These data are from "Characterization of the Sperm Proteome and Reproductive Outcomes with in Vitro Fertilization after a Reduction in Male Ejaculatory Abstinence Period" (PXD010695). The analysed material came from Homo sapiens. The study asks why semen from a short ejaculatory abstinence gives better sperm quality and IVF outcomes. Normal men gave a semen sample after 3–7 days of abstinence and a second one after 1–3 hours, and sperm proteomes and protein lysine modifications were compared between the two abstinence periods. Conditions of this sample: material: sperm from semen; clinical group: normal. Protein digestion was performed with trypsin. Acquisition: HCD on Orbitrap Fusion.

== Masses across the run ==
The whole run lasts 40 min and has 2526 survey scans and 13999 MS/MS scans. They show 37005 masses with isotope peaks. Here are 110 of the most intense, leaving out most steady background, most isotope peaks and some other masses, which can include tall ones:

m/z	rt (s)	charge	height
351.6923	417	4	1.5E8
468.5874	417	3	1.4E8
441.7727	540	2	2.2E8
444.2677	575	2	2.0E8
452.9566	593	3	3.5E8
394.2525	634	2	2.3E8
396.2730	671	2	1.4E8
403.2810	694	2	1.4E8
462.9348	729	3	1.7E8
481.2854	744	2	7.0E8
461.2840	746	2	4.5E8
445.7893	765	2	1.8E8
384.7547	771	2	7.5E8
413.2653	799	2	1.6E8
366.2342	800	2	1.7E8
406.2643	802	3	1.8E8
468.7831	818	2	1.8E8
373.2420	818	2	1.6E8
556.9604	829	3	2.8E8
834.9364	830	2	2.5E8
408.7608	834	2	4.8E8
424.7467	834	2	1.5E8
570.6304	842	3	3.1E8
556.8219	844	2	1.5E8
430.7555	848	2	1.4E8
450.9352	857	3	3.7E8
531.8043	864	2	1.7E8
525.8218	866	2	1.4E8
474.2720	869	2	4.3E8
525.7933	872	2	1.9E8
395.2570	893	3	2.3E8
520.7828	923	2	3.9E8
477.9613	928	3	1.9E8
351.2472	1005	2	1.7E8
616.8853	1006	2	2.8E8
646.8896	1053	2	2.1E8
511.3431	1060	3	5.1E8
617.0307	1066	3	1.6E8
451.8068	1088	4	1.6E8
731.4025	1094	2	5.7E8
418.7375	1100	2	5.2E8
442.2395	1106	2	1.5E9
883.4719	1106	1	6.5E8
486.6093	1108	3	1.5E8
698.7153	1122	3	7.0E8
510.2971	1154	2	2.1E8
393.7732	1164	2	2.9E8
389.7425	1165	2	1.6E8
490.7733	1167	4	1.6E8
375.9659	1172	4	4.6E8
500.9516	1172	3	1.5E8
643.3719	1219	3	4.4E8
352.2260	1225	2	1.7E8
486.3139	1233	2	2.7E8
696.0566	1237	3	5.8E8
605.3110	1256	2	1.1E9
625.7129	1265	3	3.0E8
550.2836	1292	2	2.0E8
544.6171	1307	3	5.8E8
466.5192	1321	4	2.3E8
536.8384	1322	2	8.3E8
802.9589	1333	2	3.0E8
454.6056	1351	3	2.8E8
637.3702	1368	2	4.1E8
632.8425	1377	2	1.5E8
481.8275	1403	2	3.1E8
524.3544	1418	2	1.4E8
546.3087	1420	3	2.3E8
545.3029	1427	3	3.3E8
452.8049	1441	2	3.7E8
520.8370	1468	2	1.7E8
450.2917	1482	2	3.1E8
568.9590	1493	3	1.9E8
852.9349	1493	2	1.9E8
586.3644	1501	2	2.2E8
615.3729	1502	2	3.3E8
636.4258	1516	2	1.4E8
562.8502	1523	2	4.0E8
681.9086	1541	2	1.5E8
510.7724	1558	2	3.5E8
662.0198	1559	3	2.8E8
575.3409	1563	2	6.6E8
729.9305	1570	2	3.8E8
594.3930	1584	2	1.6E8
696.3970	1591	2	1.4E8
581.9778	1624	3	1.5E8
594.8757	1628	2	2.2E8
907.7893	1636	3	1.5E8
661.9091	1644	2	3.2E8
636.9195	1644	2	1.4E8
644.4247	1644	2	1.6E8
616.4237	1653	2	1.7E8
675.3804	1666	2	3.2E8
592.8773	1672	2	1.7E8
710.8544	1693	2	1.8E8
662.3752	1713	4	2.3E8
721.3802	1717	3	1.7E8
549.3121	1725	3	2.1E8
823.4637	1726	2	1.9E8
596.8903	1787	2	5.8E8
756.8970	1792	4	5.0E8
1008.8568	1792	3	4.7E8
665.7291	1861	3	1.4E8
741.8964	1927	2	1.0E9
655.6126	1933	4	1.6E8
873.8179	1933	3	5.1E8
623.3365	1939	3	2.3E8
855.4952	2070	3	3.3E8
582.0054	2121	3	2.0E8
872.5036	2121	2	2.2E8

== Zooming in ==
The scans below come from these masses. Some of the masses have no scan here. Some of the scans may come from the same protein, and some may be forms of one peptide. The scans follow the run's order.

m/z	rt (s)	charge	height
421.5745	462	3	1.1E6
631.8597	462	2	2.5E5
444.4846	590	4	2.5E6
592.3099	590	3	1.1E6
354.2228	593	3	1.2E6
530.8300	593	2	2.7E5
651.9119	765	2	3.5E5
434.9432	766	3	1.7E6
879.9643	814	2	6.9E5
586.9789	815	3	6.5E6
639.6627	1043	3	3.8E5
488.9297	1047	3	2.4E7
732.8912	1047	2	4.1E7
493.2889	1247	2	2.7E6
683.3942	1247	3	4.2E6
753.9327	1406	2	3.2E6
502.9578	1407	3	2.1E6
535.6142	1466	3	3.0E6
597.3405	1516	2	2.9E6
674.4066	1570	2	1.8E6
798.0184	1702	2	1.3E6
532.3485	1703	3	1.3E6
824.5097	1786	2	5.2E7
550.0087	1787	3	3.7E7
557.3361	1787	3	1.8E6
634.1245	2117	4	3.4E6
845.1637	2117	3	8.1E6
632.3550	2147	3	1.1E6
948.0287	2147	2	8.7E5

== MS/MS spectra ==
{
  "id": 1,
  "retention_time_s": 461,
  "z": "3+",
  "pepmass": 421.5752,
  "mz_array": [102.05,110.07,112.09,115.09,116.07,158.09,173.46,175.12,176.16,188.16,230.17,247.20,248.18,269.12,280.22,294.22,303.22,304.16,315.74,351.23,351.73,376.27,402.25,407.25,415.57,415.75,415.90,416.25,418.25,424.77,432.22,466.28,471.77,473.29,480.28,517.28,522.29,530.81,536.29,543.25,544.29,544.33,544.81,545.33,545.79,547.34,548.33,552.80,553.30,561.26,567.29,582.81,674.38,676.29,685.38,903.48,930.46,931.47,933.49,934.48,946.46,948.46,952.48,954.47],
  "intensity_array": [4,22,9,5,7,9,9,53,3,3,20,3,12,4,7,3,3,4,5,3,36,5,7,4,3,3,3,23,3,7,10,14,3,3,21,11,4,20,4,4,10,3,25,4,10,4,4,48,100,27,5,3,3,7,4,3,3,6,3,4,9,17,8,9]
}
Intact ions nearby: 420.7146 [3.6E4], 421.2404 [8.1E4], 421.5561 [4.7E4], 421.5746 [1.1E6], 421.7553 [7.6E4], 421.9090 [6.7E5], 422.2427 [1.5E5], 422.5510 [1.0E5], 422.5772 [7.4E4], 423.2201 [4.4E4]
Marked peaks: {"y1": 175.12, "y2": 304.16, "y4": 432.22, "y5": 561.26, "y6": 676.29, "b1++": 294.22, "b2++": 351.73, "b3++": 416.25, "b5++": 480.28, "b6++": 544.81, "y1-NH3": 158.09, "y5-H2O": 543.25, "b3-H2O++": 407.25, "b5-NH3++": 471.77, "b6-NH3++": 536.29, "precursor-H2O+++": 415.57, "precursor-NH3+++": 415.90, "Imm-E": 102.05, "Imm-R-NH3": 112.09, "cleaved tag": 230.17}
Suggested sequence: [TMT6plex]-K[TMT6plex]DEAGER [0.95]
Protein: Polyamine-modulated factor 1-binding protein 1 (PMFBP1, Q8TBY8)

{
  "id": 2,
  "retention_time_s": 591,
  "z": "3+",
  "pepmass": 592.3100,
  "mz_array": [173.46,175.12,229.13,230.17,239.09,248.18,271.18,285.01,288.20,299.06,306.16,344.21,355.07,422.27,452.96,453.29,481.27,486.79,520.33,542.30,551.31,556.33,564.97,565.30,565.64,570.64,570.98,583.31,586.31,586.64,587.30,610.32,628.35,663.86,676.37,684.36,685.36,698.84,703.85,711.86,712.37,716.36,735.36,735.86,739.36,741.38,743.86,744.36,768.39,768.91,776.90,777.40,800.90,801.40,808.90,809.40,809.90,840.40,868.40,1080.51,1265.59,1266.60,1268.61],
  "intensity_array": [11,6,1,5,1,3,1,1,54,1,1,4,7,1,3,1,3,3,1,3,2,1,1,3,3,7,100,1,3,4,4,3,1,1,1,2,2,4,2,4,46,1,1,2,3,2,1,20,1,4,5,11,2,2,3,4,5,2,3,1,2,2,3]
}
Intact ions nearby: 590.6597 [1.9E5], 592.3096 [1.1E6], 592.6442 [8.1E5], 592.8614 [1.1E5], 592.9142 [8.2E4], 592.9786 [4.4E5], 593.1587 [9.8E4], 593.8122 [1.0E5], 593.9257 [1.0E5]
Marked peaks: {"y1": 175.12, "y2": 288.20, "y7++": 583.31, "y9++": 716.36, "b1": 344.21, "b2": 481.27, "b3": 610.32, "b4": 739.36, "b5": 868.40, "b8++": 744.36, "b9++": 800.90, "y2-NH3": 271.18, "y7-CH4SO++": 551.31, "y9-CH4SO++": 684.36, "b8-H2O++": 735.36, "b8-NH3++": 735.86, "a5": 840.40, "precursor-CH4SO+++": 570.98, "precursor-H2O+++": 586.31, "precursor-NH3+++": 586.64, "cleaved tag": 230.17, "b9++ 13C": 801.40}
Suggested sequence: [TMT6plex]-NHEEEM[Oxidation]K[TMT6plex]DLR [0.99]
Protein: Keratin, type I cytoskeletal 10 (KRT10, P13645) (or a close relative), a common contaminant

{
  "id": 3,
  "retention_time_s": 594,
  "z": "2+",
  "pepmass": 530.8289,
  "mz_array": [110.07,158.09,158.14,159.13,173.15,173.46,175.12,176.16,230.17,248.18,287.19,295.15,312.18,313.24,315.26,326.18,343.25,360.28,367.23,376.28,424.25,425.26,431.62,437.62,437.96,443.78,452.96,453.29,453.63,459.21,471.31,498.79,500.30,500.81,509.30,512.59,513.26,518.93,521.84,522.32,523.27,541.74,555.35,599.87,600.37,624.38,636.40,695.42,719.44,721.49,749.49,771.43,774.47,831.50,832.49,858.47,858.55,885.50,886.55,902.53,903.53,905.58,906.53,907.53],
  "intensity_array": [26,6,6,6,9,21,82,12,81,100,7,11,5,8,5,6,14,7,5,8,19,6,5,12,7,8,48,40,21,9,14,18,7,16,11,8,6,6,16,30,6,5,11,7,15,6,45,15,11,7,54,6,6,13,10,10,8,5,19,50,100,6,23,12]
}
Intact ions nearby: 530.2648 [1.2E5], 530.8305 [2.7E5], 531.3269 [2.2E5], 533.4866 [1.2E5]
Marked peaks: {"y1": 175.12, "y2": 312.18, "y3": 425.26, "y6": 774.47, "b1": 287.19, "b2": 424.25, "b4": 636.40, "b5": 749.49, "b6": 886.55, "b6++": 443.78, "y1-NH3": 158.09, "y2-NH3": 295.15, "a5": 721.49, "a6": 858.55, "precursor-NH3++": 522.32, "Imm-H": 110.07, "cleaved tag": 230.17}
Suggested sequence: [TMT6plex]-GHVLLHR [0.90]
Protein: N(G),N(G)-dimethylarginine dimethylaminohydrolase 1 (DDAH1, O94760)

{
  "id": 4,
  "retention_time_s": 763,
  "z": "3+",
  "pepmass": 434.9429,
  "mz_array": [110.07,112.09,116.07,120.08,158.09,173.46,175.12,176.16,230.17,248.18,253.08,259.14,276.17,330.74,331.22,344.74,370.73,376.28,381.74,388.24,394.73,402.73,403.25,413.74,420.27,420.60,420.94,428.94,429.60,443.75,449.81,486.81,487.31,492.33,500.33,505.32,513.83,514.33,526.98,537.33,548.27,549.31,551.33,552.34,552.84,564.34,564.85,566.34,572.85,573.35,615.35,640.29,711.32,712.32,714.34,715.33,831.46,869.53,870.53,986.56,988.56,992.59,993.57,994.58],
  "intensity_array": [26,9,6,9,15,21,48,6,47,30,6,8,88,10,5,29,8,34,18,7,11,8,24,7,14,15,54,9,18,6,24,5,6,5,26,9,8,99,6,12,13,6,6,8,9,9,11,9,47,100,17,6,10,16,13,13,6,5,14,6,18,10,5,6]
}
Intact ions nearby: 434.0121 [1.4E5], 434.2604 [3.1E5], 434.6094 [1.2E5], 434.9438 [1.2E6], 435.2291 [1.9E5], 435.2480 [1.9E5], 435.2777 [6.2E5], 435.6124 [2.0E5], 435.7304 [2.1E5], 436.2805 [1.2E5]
Marked peaks: {"y1": 175.12, "y2": 276.17, "y5": 615.35, "y6++": 486.81, "b1": 331.22, "b2++": 344.74, "b4++": 449.81, "b5++": 514.33, "b6++": 564.85, "y1-NH3": 158.09, "y2-NH3": 259.14, "b5-H2O++": 505.32, "precursor-H2O+++": 428.94, "Imm-R-NH3": 112.09, "cleaved tag": 230.17, "y6++ 13C": 487.31}
Suggested sequence: [TMT6plex]-TK[TMT6plex]PLETR [0.99]
Protein: 3-ketodihydrosphingosine reductase (KDSR, Q06136)

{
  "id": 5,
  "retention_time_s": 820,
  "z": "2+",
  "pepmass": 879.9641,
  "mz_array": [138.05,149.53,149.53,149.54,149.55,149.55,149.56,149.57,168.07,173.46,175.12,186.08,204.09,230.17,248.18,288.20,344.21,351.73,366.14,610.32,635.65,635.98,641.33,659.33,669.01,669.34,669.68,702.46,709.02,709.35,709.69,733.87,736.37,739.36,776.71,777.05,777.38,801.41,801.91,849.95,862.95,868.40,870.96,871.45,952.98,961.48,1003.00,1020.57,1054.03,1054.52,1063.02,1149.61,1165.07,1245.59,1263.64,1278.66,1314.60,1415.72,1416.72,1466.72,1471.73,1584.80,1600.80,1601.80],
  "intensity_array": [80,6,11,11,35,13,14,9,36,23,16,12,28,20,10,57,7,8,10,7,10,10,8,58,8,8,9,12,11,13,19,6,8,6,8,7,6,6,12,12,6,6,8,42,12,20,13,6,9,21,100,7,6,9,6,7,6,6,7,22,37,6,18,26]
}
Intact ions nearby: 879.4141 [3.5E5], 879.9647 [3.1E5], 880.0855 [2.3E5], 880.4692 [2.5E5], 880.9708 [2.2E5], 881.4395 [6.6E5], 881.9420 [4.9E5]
Relative to scan 2, this peptide measures about 15.99 Da lighter. Shared peaks include that scan's b1, b3, b4, b5, y1 and y2. Moved by the same mass, divided by the ion's charge: scan 2's b8++ to 736.37.
Marked peaks: {"y1": 175.12, "y2": 288.20, "y6": 1020.57, "y7": 1149.61, "y8": 1278.66, "y9": 1415.72, "b1": 344.21, "b3": 610.32, "b4": 739.36, "b5": 868.40, "b8": 1471.73, "b8++": 736.37, "precursor-H2O++": 870.96, "precursor-NH3++": 871.45, "cleaved tag": 230.17, "y9 13C": 1416.72}
Suggested sequence: [TMT6plex]-NHEEEMK[TMT6plex]DLR [0.99]
Protein: Keratin, type I cytoskeletal 10 (KRT10, P13645) (or a close relative), a common contaminant

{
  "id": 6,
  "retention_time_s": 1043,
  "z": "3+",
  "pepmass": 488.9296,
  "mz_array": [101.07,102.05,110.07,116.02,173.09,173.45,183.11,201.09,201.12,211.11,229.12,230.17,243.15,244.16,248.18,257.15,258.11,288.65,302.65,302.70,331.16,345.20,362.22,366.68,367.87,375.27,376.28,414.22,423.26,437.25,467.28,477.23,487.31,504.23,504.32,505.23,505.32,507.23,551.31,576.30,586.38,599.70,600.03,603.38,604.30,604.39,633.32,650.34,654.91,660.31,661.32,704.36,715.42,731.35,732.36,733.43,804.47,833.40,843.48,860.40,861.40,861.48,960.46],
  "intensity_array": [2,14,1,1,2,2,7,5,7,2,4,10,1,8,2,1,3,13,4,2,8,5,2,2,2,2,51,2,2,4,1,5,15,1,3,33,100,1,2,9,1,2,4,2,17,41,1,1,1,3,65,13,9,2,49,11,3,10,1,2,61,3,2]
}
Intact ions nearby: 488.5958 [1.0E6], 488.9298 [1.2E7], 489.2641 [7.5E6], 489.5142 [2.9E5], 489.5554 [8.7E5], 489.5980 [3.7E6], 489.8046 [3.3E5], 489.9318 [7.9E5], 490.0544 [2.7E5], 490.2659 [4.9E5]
Marked peaks: {"y1": 376.28, "y2": 505.32, "y3": 604.39, "y3++": 302.70, "y4": 733.43, "y5": 804.47, "y6": 861.48, "b1": 345.20, "b2": 505.23, "b3": 604.30, "b4": 661.32, "b5": 732.36, "b6": 861.40, "b7": 960.46, "y2-H2O": 487.31, "y2-H2O++": 244.16, "y3-H2O": 586.38, "y4-H2O": 715.42, "y6-H2O": 843.48, "a2": 477.23, "a3": 576.30, "a4": 633.32, "a5": 704.36, "a6": 833.40, "internal-AE-CO": 173.09, "internal-AE": 201.09, "internal-EV-CO": 201.12, "internal-EV-H2O": 211.11, "internal-EV": 229.12, "internal-GAE": 258.11, "Imm-E": 102.05, "cleaved tag": 230.17}
Suggested sequence: [TMT6plex]-DC[Carbamidomethyl]VGAEVEK[TMT6plex] [0.99]
Protein: Phosphoglycerate kinase 2 (PGK2, P07205)

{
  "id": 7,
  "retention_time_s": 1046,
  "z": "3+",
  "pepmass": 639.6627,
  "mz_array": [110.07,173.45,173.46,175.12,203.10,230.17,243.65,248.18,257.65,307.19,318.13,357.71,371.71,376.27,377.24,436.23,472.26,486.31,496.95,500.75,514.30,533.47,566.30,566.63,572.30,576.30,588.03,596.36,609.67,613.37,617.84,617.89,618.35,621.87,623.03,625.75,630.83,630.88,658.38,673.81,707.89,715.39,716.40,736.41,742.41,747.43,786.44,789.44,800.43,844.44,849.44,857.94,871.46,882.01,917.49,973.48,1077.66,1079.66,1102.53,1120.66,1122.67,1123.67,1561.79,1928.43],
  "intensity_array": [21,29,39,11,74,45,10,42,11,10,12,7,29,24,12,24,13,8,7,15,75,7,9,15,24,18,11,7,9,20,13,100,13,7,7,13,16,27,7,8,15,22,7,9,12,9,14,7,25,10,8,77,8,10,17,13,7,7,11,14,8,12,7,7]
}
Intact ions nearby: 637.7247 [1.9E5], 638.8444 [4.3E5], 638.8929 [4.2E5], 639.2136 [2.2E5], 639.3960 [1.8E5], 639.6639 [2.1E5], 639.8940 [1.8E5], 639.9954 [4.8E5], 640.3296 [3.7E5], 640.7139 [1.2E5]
Marked peaks: {"y2": 203.10, "y3": 318.13, "y7": 917.49, "b1": 377.24, "b2": 514.30, "b2++": 257.65, "b3": 613.37, "b3++": 307.19, "b4": 742.41, "b4++": 371.71, "b5": 871.46, "b5++": 436.23, "b6++": 500.75, "b8++": 707.89, "b9++": 736.41, "b10++": 800.43, "b11++": 857.94, "b11-NH3++": 849.44, "a2": 486.31, "internal-K[TMT6plex]GQD": 658.38, "Imm-H": 110.07, "cleaved tag": 230.17}
Suggested sequence: [TMT6plex]-FHVEEEGK[TMT6plex]GQDPS [0.99]
Protein: Phosphoglycerate kinase 2 (PGK2, P07205)

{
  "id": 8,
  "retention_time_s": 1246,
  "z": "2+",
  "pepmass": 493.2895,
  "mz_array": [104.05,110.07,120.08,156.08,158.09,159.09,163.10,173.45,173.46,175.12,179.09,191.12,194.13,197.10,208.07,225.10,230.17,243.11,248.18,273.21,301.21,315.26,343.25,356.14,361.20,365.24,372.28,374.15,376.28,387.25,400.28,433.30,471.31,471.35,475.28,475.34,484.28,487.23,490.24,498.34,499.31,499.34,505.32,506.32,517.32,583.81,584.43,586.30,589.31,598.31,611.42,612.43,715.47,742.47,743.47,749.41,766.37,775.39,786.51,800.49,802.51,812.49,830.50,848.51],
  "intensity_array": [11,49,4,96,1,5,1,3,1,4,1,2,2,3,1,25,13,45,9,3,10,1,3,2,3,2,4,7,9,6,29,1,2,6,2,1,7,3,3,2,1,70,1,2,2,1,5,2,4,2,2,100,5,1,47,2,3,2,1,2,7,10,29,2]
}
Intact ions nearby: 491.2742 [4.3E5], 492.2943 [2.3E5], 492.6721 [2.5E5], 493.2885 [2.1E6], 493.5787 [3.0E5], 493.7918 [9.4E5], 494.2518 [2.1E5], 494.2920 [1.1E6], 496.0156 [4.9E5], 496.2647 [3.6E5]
Marked peaks: {"y1": 156.08, "y2": 243.11, "y3": 374.15, "y4": 487.23, "y5": 586.30, "b1": 301.21, "b2": 400.28, "b3": 499.34, "b4": 612.43, "b5": 743.47, "b6": 830.50, "y2-H2O": 225.10, "y3-H2O": 356.14, "b6-H2O": 812.49, "a1": 273.21, "a2": 372.28, "a3": 471.35, "a4": 584.43, "a5": 715.47, "a6": 802.51, "precursor-H2O++": 484.28, "Imm-M": 104.05, "Imm-H": 110.07, "cleaved tag": 230.17}
Suggested sequence: [TMT6plex]-AVVLMSH [0.99]
Protein: Phosphoglycerate kinase 2 (PGK2, P07205)

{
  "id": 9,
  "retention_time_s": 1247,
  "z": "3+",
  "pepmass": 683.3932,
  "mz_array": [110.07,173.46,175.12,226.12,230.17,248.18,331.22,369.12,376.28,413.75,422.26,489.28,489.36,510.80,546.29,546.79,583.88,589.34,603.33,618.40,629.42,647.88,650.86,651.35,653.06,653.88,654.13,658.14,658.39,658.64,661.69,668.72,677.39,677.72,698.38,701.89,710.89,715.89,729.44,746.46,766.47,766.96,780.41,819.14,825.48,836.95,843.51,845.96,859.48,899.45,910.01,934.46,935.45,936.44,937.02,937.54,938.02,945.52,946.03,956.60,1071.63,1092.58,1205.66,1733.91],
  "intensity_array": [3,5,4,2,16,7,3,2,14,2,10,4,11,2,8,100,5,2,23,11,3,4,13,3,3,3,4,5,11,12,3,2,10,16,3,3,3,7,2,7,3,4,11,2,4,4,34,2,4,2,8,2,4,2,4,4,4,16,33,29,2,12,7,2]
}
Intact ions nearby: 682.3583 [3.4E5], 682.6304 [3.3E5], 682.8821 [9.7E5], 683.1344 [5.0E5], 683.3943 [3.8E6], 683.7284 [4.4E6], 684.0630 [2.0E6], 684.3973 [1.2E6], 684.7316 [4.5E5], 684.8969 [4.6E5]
Marked peaks: {"y1": 376.28, "y2": 489.36, "y3": 618.40, "y4": 746.46, "y5": 843.51, "y5++": 422.26, "y6": 956.60, "y7": 1071.63, "y10++": 859.48, "b1": 331.22, "b4++": 489.28, "b5": 1092.58, "b5++": 546.79, "b6": 1205.66, "b6++": 603.33, "b8++": 715.89, "b9++": 780.41, "b10++": 836.95, "y4-NH3": 729.44, "y5-NH3++": 413.75, "precursor-H2O+++": 677.39, "precursor-NH3+++": 677.72, "internal-PQ": 226.12, "cleaved tag": 230.17}
Suggested sequence: [TMT6plex]-TC[Carbamidomethyl]K[TMT6plex]EDLPQELK[TMT6plex] [0.99]
Protein: Tyrosine-protein kinase Fer (FER, P16591)

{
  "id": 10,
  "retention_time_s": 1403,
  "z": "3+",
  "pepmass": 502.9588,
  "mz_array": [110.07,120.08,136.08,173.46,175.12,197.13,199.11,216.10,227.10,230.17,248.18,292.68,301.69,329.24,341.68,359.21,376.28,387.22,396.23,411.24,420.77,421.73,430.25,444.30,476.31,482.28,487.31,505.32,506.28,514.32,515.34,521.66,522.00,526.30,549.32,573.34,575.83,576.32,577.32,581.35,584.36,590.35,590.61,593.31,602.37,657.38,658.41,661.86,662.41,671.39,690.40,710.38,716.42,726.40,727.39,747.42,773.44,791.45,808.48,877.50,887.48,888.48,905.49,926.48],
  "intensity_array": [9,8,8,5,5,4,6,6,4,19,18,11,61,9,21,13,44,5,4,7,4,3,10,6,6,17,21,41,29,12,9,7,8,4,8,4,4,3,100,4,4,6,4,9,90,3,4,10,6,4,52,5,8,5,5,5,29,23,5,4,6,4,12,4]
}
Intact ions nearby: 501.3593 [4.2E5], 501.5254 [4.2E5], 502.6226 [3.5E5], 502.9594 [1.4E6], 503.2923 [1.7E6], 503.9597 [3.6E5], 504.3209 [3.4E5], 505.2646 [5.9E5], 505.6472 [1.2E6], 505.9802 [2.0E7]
Marked peaks: {"y1": 376.28, "y2": 505.32, "y3": 602.37, "y3++": 301.69, "y4": 716.42, "b1": 359.21, "b2": 506.28, "b3": 577.32, "b4": 690.40, "b5": 791.45, "b6": 905.49, "y2-H2O": 487.31, "y3-H2O": 584.36, "y3-H2O++": 292.68, "b5-H2O": 773.44, "b6-H2O": 887.48, "a3": 549.32, "a4": 662.41, "a6": 877.50, "internal-PE-CO": 199.11, "internal-TN": 216.10, "internal-PE": 227.10, "Imm-F": 120.08, "cleaved tag": 230.17}
Suggested sequence: [TMT6plex]-EFALTNPEK[TMT6plex] [0.99]
Protein: Nucleotide exchange factor SIL1 (SIL1, Q9H173)

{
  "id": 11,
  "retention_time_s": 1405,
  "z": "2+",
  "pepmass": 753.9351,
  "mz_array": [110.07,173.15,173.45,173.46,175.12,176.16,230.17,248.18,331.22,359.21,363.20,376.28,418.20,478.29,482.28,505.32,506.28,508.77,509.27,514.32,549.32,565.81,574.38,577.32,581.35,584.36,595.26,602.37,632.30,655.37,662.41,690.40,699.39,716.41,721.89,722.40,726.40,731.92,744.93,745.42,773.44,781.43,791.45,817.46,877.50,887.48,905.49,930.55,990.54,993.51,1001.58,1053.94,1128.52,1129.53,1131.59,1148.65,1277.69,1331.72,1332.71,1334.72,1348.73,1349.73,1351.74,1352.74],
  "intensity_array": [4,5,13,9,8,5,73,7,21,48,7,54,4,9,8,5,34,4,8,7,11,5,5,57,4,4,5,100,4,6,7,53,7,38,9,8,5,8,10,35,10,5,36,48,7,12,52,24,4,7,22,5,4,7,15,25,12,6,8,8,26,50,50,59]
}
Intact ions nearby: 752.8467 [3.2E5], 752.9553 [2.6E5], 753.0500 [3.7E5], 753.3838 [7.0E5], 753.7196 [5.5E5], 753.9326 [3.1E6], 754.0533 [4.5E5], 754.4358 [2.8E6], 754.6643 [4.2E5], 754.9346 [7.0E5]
The same neutral mass as scan 10, in a different charge state and at about the same time. Shared peaks include that scan's b3, b4, b5, b6, y1, y2, y3 and y4.
Marked peaks: {"y1": 376.28, "y2": 505.32, "y3": 602.37, "y4": 716.41, "y5": 817.46, "y6": 930.55, "y7": 1001.58, "y8": 1148.65, "b1": 359.21, "b2": 506.28, "b3": 577.32, "b4": 690.40, "b5": 791.45, "b6": 905.49, "b8": 1131.59, "y3-H2O": 584.36, "y4-NH3": 699.39, "b5-H2O": 773.44, "b6-H2O": 887.48, "a1": 331.22, "a2": 478.29, "a3": 549.32, "a4": 662.41, "a6": 877.50, "precursor-H2O++": 744.93, "precursor-NH3++": 745.42, "cleaved tag": 230.17}
Suggested sequence: [TMT6plex]-EFALTNPEK[TMT6plex] [0.99]
Protein: Nucleotide exchange factor SIL1 (SIL1, Q9H173)

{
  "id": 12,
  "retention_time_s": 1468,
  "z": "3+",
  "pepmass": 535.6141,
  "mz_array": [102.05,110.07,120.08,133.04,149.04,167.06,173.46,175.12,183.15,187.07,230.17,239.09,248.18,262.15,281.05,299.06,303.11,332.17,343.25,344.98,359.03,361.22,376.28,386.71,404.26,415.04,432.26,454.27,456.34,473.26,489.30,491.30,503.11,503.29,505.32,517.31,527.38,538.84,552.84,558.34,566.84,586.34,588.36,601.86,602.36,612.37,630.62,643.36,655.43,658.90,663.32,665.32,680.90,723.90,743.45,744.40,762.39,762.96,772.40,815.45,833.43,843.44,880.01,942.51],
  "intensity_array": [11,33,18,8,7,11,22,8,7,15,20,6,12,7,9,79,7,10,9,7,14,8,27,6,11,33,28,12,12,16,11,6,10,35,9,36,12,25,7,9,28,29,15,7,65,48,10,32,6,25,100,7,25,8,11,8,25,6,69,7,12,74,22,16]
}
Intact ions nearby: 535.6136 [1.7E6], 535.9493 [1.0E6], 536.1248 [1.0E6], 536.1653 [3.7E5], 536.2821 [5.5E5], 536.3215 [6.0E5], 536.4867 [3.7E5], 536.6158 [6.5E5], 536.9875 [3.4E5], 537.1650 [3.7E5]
Marked peaks: {"y1": 175.12, "y2": 262.15, "y3": 361.22, "y4": 432.26, "y5": 503.29, "y6": 663.32, "y6++": 332.17, "y7": 762.39, "y8": 833.43, "b3": 473.26, "b4": 586.34, "b5": 643.36, "b6": 772.40, "b7": 843.44, "b8": 942.51, "a4": 558.34, "a7": 815.45, "internal-C[Carbamidomethyl]AA": 303.11, "Imm-E": 102.05, "Imm-C(cam)": 133.04, "cleaved tag": 230.17}
Suggested sequence: [TMT6plex]-EGGIGEAVC[Carbamidomethyl]AAVSR [0.99]
Protein: Transketolase-like protein 2 (TKTL2, Q9H0I9)

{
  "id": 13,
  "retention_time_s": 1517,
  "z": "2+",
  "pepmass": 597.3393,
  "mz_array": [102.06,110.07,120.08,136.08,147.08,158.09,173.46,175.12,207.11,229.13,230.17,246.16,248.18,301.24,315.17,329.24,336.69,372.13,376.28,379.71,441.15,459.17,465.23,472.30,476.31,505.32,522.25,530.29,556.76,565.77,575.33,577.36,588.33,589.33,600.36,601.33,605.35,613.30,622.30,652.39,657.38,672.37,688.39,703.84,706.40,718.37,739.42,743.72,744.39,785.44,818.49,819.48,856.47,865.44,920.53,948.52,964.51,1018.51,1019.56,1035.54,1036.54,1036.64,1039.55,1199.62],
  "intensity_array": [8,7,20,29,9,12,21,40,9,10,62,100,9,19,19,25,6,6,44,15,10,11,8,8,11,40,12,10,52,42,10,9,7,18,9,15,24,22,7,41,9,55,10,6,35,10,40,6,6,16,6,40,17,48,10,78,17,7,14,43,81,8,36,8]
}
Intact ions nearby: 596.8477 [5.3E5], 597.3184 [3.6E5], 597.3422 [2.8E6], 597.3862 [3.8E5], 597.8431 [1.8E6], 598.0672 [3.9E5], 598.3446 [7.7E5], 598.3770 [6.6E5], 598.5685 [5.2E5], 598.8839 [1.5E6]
Marked peaks: {"y1": 175.12, "y2": 246.16, "y5": 589.33, "y6": 718.37, "y7": 865.44, "b1": 329.24, "b2": 476.31, "b3": 605.35, "b4": 706.40, "b5": 819.48, "b6": 948.52, "b7": 1019.56, "y1-NH3": 158.09, "y2-NH3": 229.13, "b4-H2O": 688.39, "a1": 301.24, "a3": 577.36, "a6": 920.53, "precursor-H2O++": 588.33, "Imm-E": 102.06, "Imm-F": 120.08, "cleaved tag": 230.17}
Suggested sequence: [TMT6plex]-VFETLEAR [0.99]
Protein: Nuclear factor NF-kappa-B p105 subunit (NFKB1, P19838)

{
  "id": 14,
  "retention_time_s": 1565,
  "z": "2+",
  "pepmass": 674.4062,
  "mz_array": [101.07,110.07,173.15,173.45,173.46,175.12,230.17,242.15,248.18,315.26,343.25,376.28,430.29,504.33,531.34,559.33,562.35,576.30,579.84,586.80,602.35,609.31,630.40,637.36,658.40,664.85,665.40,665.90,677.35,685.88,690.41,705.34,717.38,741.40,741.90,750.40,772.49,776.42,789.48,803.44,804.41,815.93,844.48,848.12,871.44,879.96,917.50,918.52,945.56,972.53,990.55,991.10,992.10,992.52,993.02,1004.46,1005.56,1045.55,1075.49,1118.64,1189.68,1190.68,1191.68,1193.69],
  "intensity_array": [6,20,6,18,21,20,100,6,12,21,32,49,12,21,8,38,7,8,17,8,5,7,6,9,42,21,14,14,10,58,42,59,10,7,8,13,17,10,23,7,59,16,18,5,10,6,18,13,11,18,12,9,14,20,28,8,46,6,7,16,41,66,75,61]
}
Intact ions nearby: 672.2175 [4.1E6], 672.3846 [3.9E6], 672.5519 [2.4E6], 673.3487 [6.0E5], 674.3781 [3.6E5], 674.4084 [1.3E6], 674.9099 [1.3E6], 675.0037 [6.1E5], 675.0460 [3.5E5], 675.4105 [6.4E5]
Marked peaks: {"y1": 376.28, "y2": 504.33, "y3": 690.41, "y4": 789.48, "y5": 918.52, "y6": 1005.56, "b1": 343.25, "b2": 430.29, "b3": 559.33, "b4": 658.40, "b5": 844.48, "b6": 972.53, "a1": 315.26, "a3": 531.34, "a4": 630.40, "precursor-H2O++": 665.40, "Imm-Q": 101.07, "cleaved tag": 230.17, "precursor-H2O++ 13C": 665.90}
Suggested sequence: [TMT6plex]-LSEVWQK[TMT6plex] [0.99]
Protein: Polyamine-modulated factor 1-binding protein 1 (PMFBP1, Q8TBY8)

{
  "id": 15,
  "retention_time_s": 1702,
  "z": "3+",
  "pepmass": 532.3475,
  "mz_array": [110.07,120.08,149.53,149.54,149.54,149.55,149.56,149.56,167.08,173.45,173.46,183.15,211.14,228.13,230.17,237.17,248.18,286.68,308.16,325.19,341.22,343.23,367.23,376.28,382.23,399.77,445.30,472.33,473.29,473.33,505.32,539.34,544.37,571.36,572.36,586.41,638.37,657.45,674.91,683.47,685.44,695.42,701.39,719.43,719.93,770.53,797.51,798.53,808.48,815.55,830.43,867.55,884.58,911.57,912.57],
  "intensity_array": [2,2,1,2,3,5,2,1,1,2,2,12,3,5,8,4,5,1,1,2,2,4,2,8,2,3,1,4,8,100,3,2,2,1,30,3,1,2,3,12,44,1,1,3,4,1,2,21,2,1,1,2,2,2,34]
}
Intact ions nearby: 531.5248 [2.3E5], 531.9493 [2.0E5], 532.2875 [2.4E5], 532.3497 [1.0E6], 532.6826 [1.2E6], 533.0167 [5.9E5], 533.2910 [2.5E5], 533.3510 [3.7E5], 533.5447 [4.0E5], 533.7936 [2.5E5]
Marked peaks: {"y1": 376.28, "y2": 473.33, "y2++": 237.17, "y3": 586.41, "y4": 683.47, "y5": 797.51, "b3": 473.29, "b4": 572.36, "b5": 685.44, "b6": 798.53, "b7": 912.57, "a3": 445.30, "a4": 544.37, "a5": 657.45, "a6": 770.53, "a7": 884.58, "internal-PI-CO": 183.15, "internal-PI": 211.14, "internal-LN": 228.13, "internal-LNP": 325.19, "internal-LLN": 341.22, "cleaved tag": 230.17}
Suggested sequence: [TMT6plex]-SGVVLLNPIPK[TMT6plex] [0.99]
Protein: Tyrosine-protein kinase Fer (FER, P16591)

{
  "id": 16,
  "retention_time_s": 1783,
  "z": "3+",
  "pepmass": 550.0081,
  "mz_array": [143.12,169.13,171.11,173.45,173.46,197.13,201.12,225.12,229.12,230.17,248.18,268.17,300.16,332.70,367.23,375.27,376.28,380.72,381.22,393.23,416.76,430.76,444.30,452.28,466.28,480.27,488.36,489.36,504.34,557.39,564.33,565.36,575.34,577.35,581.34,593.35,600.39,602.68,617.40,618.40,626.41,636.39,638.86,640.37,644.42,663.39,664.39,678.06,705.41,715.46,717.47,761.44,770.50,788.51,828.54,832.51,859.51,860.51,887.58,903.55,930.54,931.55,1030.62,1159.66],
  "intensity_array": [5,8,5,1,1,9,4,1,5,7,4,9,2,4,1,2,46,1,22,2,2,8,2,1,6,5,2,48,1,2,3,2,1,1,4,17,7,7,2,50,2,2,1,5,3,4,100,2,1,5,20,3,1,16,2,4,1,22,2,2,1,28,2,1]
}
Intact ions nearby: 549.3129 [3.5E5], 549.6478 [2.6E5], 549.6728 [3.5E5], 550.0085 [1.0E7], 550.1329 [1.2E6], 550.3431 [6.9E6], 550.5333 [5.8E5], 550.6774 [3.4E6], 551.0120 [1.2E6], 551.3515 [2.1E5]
Marked peaks: {"y1": 376.28, "y2": 489.36, "y3": 618.40, "y4": 717.47, "y5": 788.51, "y6": 887.58, "b1": 393.23, "b2": 480.27, "b3": 593.35, "b4": 664.39, "b5": 761.44, "b6": 860.51, "b7": 931.55, "b8": 1030.62, "b9": 1159.66, "y3-H2O": 600.39, "y5-H2O": 770.50, "b3-H2O": 575.34, "a3": 565.36, "a4": 636.39, "a6": 832.51, "a7": 903.55, "internal-VA-CO": 143.12, "internal-PV-CO": 169.13, "internal-VA": 171.11, "internal-PV": 197.13, "internal-SL": 201.12, "internal-VE": 229.12, "internal-APV": 268.17, "internal-AVE": 300.16, "internal-PVAV": 367.23, "cleaved tag": 230.17}
Suggested sequence: [TMT6plex]-YSLAPVAVELK[TMT6plex] [0.99]
Protein: Phosphoglycerate kinase 2 (PGK2, P07205)

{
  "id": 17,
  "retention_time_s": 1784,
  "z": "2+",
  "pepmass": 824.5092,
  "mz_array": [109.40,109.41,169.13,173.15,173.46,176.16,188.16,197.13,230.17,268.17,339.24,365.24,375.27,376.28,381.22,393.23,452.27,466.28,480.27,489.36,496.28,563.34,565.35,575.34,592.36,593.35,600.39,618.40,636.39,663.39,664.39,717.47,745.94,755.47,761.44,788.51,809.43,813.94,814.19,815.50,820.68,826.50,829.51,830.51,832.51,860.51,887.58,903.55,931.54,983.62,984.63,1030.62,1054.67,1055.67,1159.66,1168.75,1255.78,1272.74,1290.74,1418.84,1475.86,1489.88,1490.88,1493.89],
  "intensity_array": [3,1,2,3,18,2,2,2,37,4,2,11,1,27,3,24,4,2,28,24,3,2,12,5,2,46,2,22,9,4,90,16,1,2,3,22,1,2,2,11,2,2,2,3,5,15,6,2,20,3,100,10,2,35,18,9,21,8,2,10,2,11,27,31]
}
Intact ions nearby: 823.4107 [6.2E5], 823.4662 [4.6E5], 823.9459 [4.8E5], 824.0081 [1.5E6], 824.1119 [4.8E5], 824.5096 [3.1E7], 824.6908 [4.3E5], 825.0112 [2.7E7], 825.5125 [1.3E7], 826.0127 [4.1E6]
Same neutral mass as scan 16, in a different charge state and at about the same time. Shared peaks include that scan's b8, b9, y1, y2, y3, y4, y5 and y6.
Marked peaks: {"y1": 376.28, "y2": 489.36, "y3": 618.40, "y4": 717.47, "y5": 788.51, "y6": 887.58, "y7": 984.63, "y8": 1055.67, "y9": 1168.75, "y10": 1255.78, "b1": 393.23, "b2": 480.27, "b3": 593.35, "b4": 664.39, "b5": 761.44, "b6": 860.51, "b7": 931.54, "b8": 1030.62, "b9": 1159.66, "b10": 1272.74, "y3-H2O": 600.39, "b3-H2O": 575.34, "a1": 365.24, "a2": 452.27, "a3": 565.35, "a4": 636.39, "a6": 832.51, "a7": 903.55, "precursor-H2O++": 815.50, "internal-PV-CO": 169.13, "internal-PV": 197.13, "internal-APV": 268.17, "internal-PVAVE": 496.28, "cleaved tag": 230.17}
Suggested sequence: [TMT6plex]-YSLAPVAVELK[TMT6plex] [0.99]
Protein: Phosphoglycerate kinase 2 (PGK2, P07205)

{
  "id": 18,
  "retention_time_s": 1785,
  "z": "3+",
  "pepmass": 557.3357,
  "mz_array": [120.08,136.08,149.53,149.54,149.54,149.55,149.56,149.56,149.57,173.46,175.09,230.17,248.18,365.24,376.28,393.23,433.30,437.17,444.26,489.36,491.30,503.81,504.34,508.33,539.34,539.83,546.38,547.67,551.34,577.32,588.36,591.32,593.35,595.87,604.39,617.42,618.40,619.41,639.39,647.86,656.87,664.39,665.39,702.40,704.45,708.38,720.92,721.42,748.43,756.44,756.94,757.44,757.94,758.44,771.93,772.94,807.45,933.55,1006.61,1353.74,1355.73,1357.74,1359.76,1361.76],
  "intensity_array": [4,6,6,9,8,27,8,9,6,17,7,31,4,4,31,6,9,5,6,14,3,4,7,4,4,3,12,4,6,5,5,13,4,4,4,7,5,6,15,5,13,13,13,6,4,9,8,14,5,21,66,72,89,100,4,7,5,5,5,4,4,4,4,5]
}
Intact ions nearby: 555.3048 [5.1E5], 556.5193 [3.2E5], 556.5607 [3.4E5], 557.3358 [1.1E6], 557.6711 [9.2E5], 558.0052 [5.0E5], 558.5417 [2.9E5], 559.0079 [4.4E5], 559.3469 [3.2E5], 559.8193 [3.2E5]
Marked peaks: {"y1": 376.28, "y2": 489.36, "y7": 1006.61, "y7++": 503.81, "y9++": 595.87, "y10++": 639.39, "b1": 393.23, "b3": 593.35, "b4": 664.39, "a1": 365.24, "precursor-H2O+++": 551.34, "Imm-Y": 136.08, "cleaved tag": 230.17}
Suggested sequence: [TMT6plex]-YSLAPVAVELK[TMT6plex] and a sodium ion in place of a proton (+21.982 Da), position not fixed by the fragments [0.40]
Protein: Phosphoglycerate kinase 2 (PGK2, P07205), if the peptide is right

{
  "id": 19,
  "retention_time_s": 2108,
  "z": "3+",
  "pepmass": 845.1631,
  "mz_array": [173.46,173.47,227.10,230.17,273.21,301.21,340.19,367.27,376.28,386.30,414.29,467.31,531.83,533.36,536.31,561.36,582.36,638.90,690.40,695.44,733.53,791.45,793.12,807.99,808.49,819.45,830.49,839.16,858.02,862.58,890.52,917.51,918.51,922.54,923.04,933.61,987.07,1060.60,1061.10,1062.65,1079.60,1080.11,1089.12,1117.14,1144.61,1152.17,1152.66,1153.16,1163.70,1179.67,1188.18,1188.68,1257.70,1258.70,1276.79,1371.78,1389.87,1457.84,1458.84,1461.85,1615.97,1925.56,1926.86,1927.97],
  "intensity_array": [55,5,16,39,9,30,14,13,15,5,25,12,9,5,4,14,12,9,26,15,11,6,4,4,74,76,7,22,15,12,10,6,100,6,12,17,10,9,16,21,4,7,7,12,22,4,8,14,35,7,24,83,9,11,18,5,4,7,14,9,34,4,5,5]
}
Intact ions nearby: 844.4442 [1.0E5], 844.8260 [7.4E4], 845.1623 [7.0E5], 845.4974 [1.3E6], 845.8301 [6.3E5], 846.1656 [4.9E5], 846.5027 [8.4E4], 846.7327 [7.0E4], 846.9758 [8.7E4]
Marked peaks: {"y1": 376.28, "y2": 733.53, "y2++": 367.27, "y3": 862.58, "y4": 933.61, "y4++": 467.31, "y5": 1062.65, "y5++": 531.83, "y6": 1163.70, "y6++": 582.36, "y7": 1276.79, "y7++": 638.90, "y8": 1389.87, "y8++": 695.44, "y10": 1615.97, "y10++": 808.49, "y11++": 858.02, "y12++": 922.54, "y13++": 987.07, "y14++": 1060.60, "y15++": 1117.14, "b1": 301.21, "b2": 414.29, "b3": 561.36, "b4": 690.40, "b5": 819.45, "b6": 918.51, "b8": 1144.61, "b9": 1257.70, "b15++": 1079.60, "a1": 273.21, "a2": 386.30, "a3": 533.36, "a5": 791.45, "a6": 890.52, "precursor-H2O+++": 839.16, "internal-PE": 227.10, "internal-PEL": 340.19, "cleaved tag": 230.17, "y12++ 13C": 923.04, "y14++ 13C": 1061.10, "b15++ 13C": 1080.11, "b9 13C": 1258.70}
Suggested sequence: [TMT6plex]-ALFEEVPELLTEAEK[TMT6plex]K[TMT6plex] [0.99]
Protein: Bifunctional purine biosynthesis protein ATIC (ATIC, P31939)

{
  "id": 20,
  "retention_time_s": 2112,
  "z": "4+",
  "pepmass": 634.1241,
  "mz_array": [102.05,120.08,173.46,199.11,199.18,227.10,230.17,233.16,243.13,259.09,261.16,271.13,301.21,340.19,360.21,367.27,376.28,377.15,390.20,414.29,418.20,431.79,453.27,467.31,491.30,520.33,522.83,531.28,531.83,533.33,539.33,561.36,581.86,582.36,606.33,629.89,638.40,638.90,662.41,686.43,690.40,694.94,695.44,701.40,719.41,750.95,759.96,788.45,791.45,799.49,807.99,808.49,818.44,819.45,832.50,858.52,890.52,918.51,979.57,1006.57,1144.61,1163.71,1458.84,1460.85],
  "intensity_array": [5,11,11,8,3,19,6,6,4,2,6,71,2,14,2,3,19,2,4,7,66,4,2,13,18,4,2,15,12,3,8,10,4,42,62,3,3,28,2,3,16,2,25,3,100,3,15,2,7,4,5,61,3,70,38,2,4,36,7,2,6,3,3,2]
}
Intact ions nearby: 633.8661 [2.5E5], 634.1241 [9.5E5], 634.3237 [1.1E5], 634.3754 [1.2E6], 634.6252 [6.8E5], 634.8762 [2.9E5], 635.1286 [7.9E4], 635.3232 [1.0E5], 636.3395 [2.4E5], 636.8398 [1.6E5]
Same neutral mass as scan 19, at another charge and at about the same time. Shared peaks include that scan's y2++, y4++, y5++, y6, y6++, y7++, y8++ and y10++.
Marked peaks: {"y1": 376.28, "y2++": 367.27, "y3++": 431.79, "y4++": 467.31, "y5++": 531.83, "y6": 1163.71, "y6++": 582.36, "y7++": 638.90, "y8++": 695.44, "y9++": 759.96, "y10++": 808.49, "y10+++": 539.33, "b1": 301.21, "b2": 414.29, "b3": 561.36, "b4": 690.40, "b5": 819.45, "b6": 918.51, "b8": 1144.61, "y5-H2O++": 522.83, "y7-H2O++": 629.89, "y8-H2O++": 686.43, "y9-H2O++": 750.95, "y10-H2O++": 799.49, "a4": 662.41, "a5": 791.45, "a6": 890.52, "internal-PE-CO": 199.11, "internal-PE": 227.10, "internal-LF-CO": 233.16, "internal-EL": 243.13, "internal-EE": 259.09, "internal-LF": 261.16, "internal-PEL": 340.19, "internal-LFE": 390.20, "internal-PELL": 453.27, "Imm-E": 102.05, "Imm-F": 120.08, "cleaved tag": 230.17}
Suggested sequence: [TMT6plex]-ALFEEVPELLTEAEK[TMT6plex]K[TMT6plex] [0.99]
Protein: Bifunctional purine biosynthesis protein ATIC (ATIC, P31939)

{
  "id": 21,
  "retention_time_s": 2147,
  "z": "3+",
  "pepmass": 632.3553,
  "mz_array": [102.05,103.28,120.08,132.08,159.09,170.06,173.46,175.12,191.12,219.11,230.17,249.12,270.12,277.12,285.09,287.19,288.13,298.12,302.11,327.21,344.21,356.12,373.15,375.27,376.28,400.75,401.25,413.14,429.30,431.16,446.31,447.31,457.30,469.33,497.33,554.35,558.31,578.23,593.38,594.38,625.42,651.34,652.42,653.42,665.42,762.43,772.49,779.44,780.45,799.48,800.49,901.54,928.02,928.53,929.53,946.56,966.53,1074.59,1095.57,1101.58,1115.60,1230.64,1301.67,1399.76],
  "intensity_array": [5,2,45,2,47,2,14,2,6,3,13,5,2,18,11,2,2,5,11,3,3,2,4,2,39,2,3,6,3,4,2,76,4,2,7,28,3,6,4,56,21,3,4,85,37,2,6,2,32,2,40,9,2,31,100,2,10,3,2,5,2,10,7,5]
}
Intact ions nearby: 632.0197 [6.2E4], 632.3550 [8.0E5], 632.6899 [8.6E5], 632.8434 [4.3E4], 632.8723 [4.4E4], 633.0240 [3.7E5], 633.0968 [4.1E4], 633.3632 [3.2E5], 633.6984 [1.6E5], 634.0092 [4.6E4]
Marked peaks: {"y1": 376.28, "y2": 447.31, "y3": 594.38, "y4": 665.42, "y5": 780.45, "y6": 966.53, "y7": 1095.57, "b1": 287.19, "b3": 497.33, "b4": 554.35, "b5": 653.42, "b6": 800.49, "b7": 929.53, "b8": 1115.60, "b9": 1230.64, "b10": 1301.67, "y2-H2O": 429.30, "y5-H2O": 762.43, "a3": 469.33, "a5": 625.42, "a6": 772.49, "a7": 901.54, "internal-AF-CO": 191.12, "internal-AF": 219.11, "internal-FE-CO": 249.12, "internal-FE": 277.12, "internal-WD": 302.11, "internal-WDA": 373.15, "internal-EWD-H2O": 413.14, "internal-EWD": 431.16, "internal-FEWD": 578.23, "Imm-E": 102.05, "Imm-F": 120.08, "Imm-W": 159.09, "cleaved tag": 230.17}
Suggested sequence: [TMT6plex]-GPLGVFEWDAFAK[TMT6plex] [0.99]
Protein: Phosphoglycerate kinase 2 (PGK2, P07205)

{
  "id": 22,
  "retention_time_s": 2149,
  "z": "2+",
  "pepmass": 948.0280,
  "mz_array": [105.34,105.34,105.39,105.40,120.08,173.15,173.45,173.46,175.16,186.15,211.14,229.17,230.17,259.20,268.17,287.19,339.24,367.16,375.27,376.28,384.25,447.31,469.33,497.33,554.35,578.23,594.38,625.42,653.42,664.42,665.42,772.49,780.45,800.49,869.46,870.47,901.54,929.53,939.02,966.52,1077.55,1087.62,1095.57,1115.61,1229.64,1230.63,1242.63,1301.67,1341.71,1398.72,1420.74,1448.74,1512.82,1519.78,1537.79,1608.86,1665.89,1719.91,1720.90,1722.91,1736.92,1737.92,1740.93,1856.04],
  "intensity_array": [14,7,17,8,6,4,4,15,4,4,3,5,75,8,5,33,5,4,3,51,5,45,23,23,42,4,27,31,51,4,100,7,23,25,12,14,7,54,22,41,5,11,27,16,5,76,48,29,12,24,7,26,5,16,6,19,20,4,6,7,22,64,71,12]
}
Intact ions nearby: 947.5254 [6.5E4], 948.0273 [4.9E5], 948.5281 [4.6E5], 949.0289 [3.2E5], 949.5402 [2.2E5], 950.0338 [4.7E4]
Same neutral mass as scan 21, at another charge and at about the same time. The peaks in common include scan 21's b10, y1, y2, y3, y4, y5, y6 and y7.
Marked peaks: {"y1": 376.28, "y2": 447.31, "y3": 594.38, "y4": 665.42, "y5": 780.45, "y6": 966.52, "y7": 1095.57, "y8": 1242.63, "y9": 1341.71, "y10": 1398.72, "y12": 1608.86, "b1": 287.19, "b2": 384.25, "b3": 497.33, "b4": 554.35, "b5": 653.42, "b6": 800.49, "b7": 929.53, "b8": 1115.61, "b9": 1230.63, "b10": 1301.67, "b11": 1448.74, "b12": 1519.78, "y7-H2O": 1077.55, "a1": 259.20, "a3": 469.33, "a5": 625.42, "a6": 772.49, "a7": 901.54, "a8": 1087.62, "a11": 1420.74, "precursor-H2O++": 939.02, "internal-PL": 211.14, "internal-PLG": 268.17, "internal-FEWD": 578.23, "Imm-F": 120.08, "cleaved tag": 230.17}
Suggested sequence: [TMT6plex]-GPLGVFEWDAFAK[TMT6plex] [0.99]
Protein: Phosphoglycerate kinase 2 (PGK2, P07205)

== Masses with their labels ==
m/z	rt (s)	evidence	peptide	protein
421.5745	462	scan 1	[TMT6plex]-K[TMT6plex]DEAGER	PMFBP1
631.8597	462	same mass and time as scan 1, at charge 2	[TMT6plex]-K[TMT6plex]DEAGER	PMFBP1
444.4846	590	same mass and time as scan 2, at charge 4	[TMT6plex]-NHEEEM[Oxidation]K[TMT6plex]DLR	KRT10 (or a close relative), a contaminant
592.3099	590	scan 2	[TMT6plex]-NHEEEM[Oxidation]K[TMT6plex]DLR	KRT10 (or a close relative), a contaminant
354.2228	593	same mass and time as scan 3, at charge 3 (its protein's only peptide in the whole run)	[TMT6plex]-GHVLLHR	DDAH1 (rests on one peptide)
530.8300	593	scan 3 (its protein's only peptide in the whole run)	[TMT6plex]-GHVLLHR	DDAH1 (rests on one peptide)
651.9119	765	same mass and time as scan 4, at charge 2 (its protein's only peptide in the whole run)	[TMT6plex]-TK[TMT6plex]PLETR	KDSR (rests on one peptide)
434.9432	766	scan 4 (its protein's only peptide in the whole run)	[TMT6plex]-TK[TMT6plex]PLETR	KDSR (rests on one peptide)
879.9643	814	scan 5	[TMT6plex]-NHEEEMK[TMT6plex]DLR	KRT10 (or a close relative), a contaminant
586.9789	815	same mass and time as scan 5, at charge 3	[TMT6plex]-NHEEEMK[TMT6plex]DLR	KRT10 (or a close relative), a contaminant
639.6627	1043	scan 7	[TMT6plex]-FHVEEEGK[TMT6plex]GQDPS	PGK2
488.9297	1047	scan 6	[TMT6plex]-DC[Carbamidomethyl]VGAEVEK[TMT6plex]	PGK2
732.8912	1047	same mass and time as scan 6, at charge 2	[TMT6plex]-DC[Carbamidomethyl]VGAEVEK[TMT6plex]	PGK2
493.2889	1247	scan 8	[TMT6plex]-AVVLMSH	PGK2
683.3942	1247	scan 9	[TMT6plex]-TC[Carbamidomethyl]K[TMT6plex]EDLPQELK[TMT6plex]	FER
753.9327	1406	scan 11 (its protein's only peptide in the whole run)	[TMT6plex]-EFALTNPEK[TMT6plex]	SIL1 (rests on one peptide)
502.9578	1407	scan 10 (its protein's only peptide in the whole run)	[TMT6plex]-EFALTNPEK[TMT6plex]	SIL1 (rests on one peptide)
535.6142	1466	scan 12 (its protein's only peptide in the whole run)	[TMT6plex]-EGGIGEAVC[Carbamidomethyl]AAVSR	TKTL2 (rests on one peptide)
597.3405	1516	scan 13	[TMT6plex]-VFETLEAR	NFKB1
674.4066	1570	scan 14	[TMT6plex]-LSEVWQK[TMT6plex]	PMFBP1
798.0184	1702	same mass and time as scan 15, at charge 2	[TMT6plex]-SGVVLLNPIPK[TMT6plex]	FER
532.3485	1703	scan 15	[TMT6plex]-SGVVLLNPIPK[TMT6plex]	FER
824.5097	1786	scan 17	[TMT6plex]-YSLAPVAVELK[TMT6plex]	PGK2
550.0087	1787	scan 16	[TMT6plex]-YSLAPVAVELK[TMT6plex]	PGK2
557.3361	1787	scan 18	[TMT6plex]-YSLAPVAVELK[TMT6plex] and a sodium ion in place of a proton (+21.982 Da), position not fixed by the fragments (only a guess)	PGK2, if the peptide is right
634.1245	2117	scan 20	[TMT6plex]-ALFEEVPELLTEAEK[TMT6plex]K[TMT6plex]	ATIC
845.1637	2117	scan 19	[TMT6plex]-ALFEEVPELLTEAEK[TMT6plex]K[TMT6plex]	ATIC
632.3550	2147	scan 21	[TMT6plex]-GPLGVFEWDAFAK[TMT6plex]	PGK2
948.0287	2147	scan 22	[TMT6plex]-GPLGVFEWDAFAK[TMT6plex]	PGK2

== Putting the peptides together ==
- Scans 1 and 14: 2 peptides of Polyamine-modulated factor 1-binding protein 1 (PMFBP1, Q8TBY8). These scans cover residues 2-8 and 242-248 of its 1007 residues.
- Scans 6, 7, 8, 16, 17, 21 and 22: 5 peptides of Phosphoglycerate kinase 2 (PGK2, P07205). These scans cover residues 57-63, 76-86, 98-106, 124-136 and 338-350 of its 417 residues. Scan 18 may belong here too.
- Scans 9 and 15: 2 peptides of Tyrosine-protein kinase Fer (FER, P16591). These scans cover residues 542-552 and 592-602 of its 822 residues.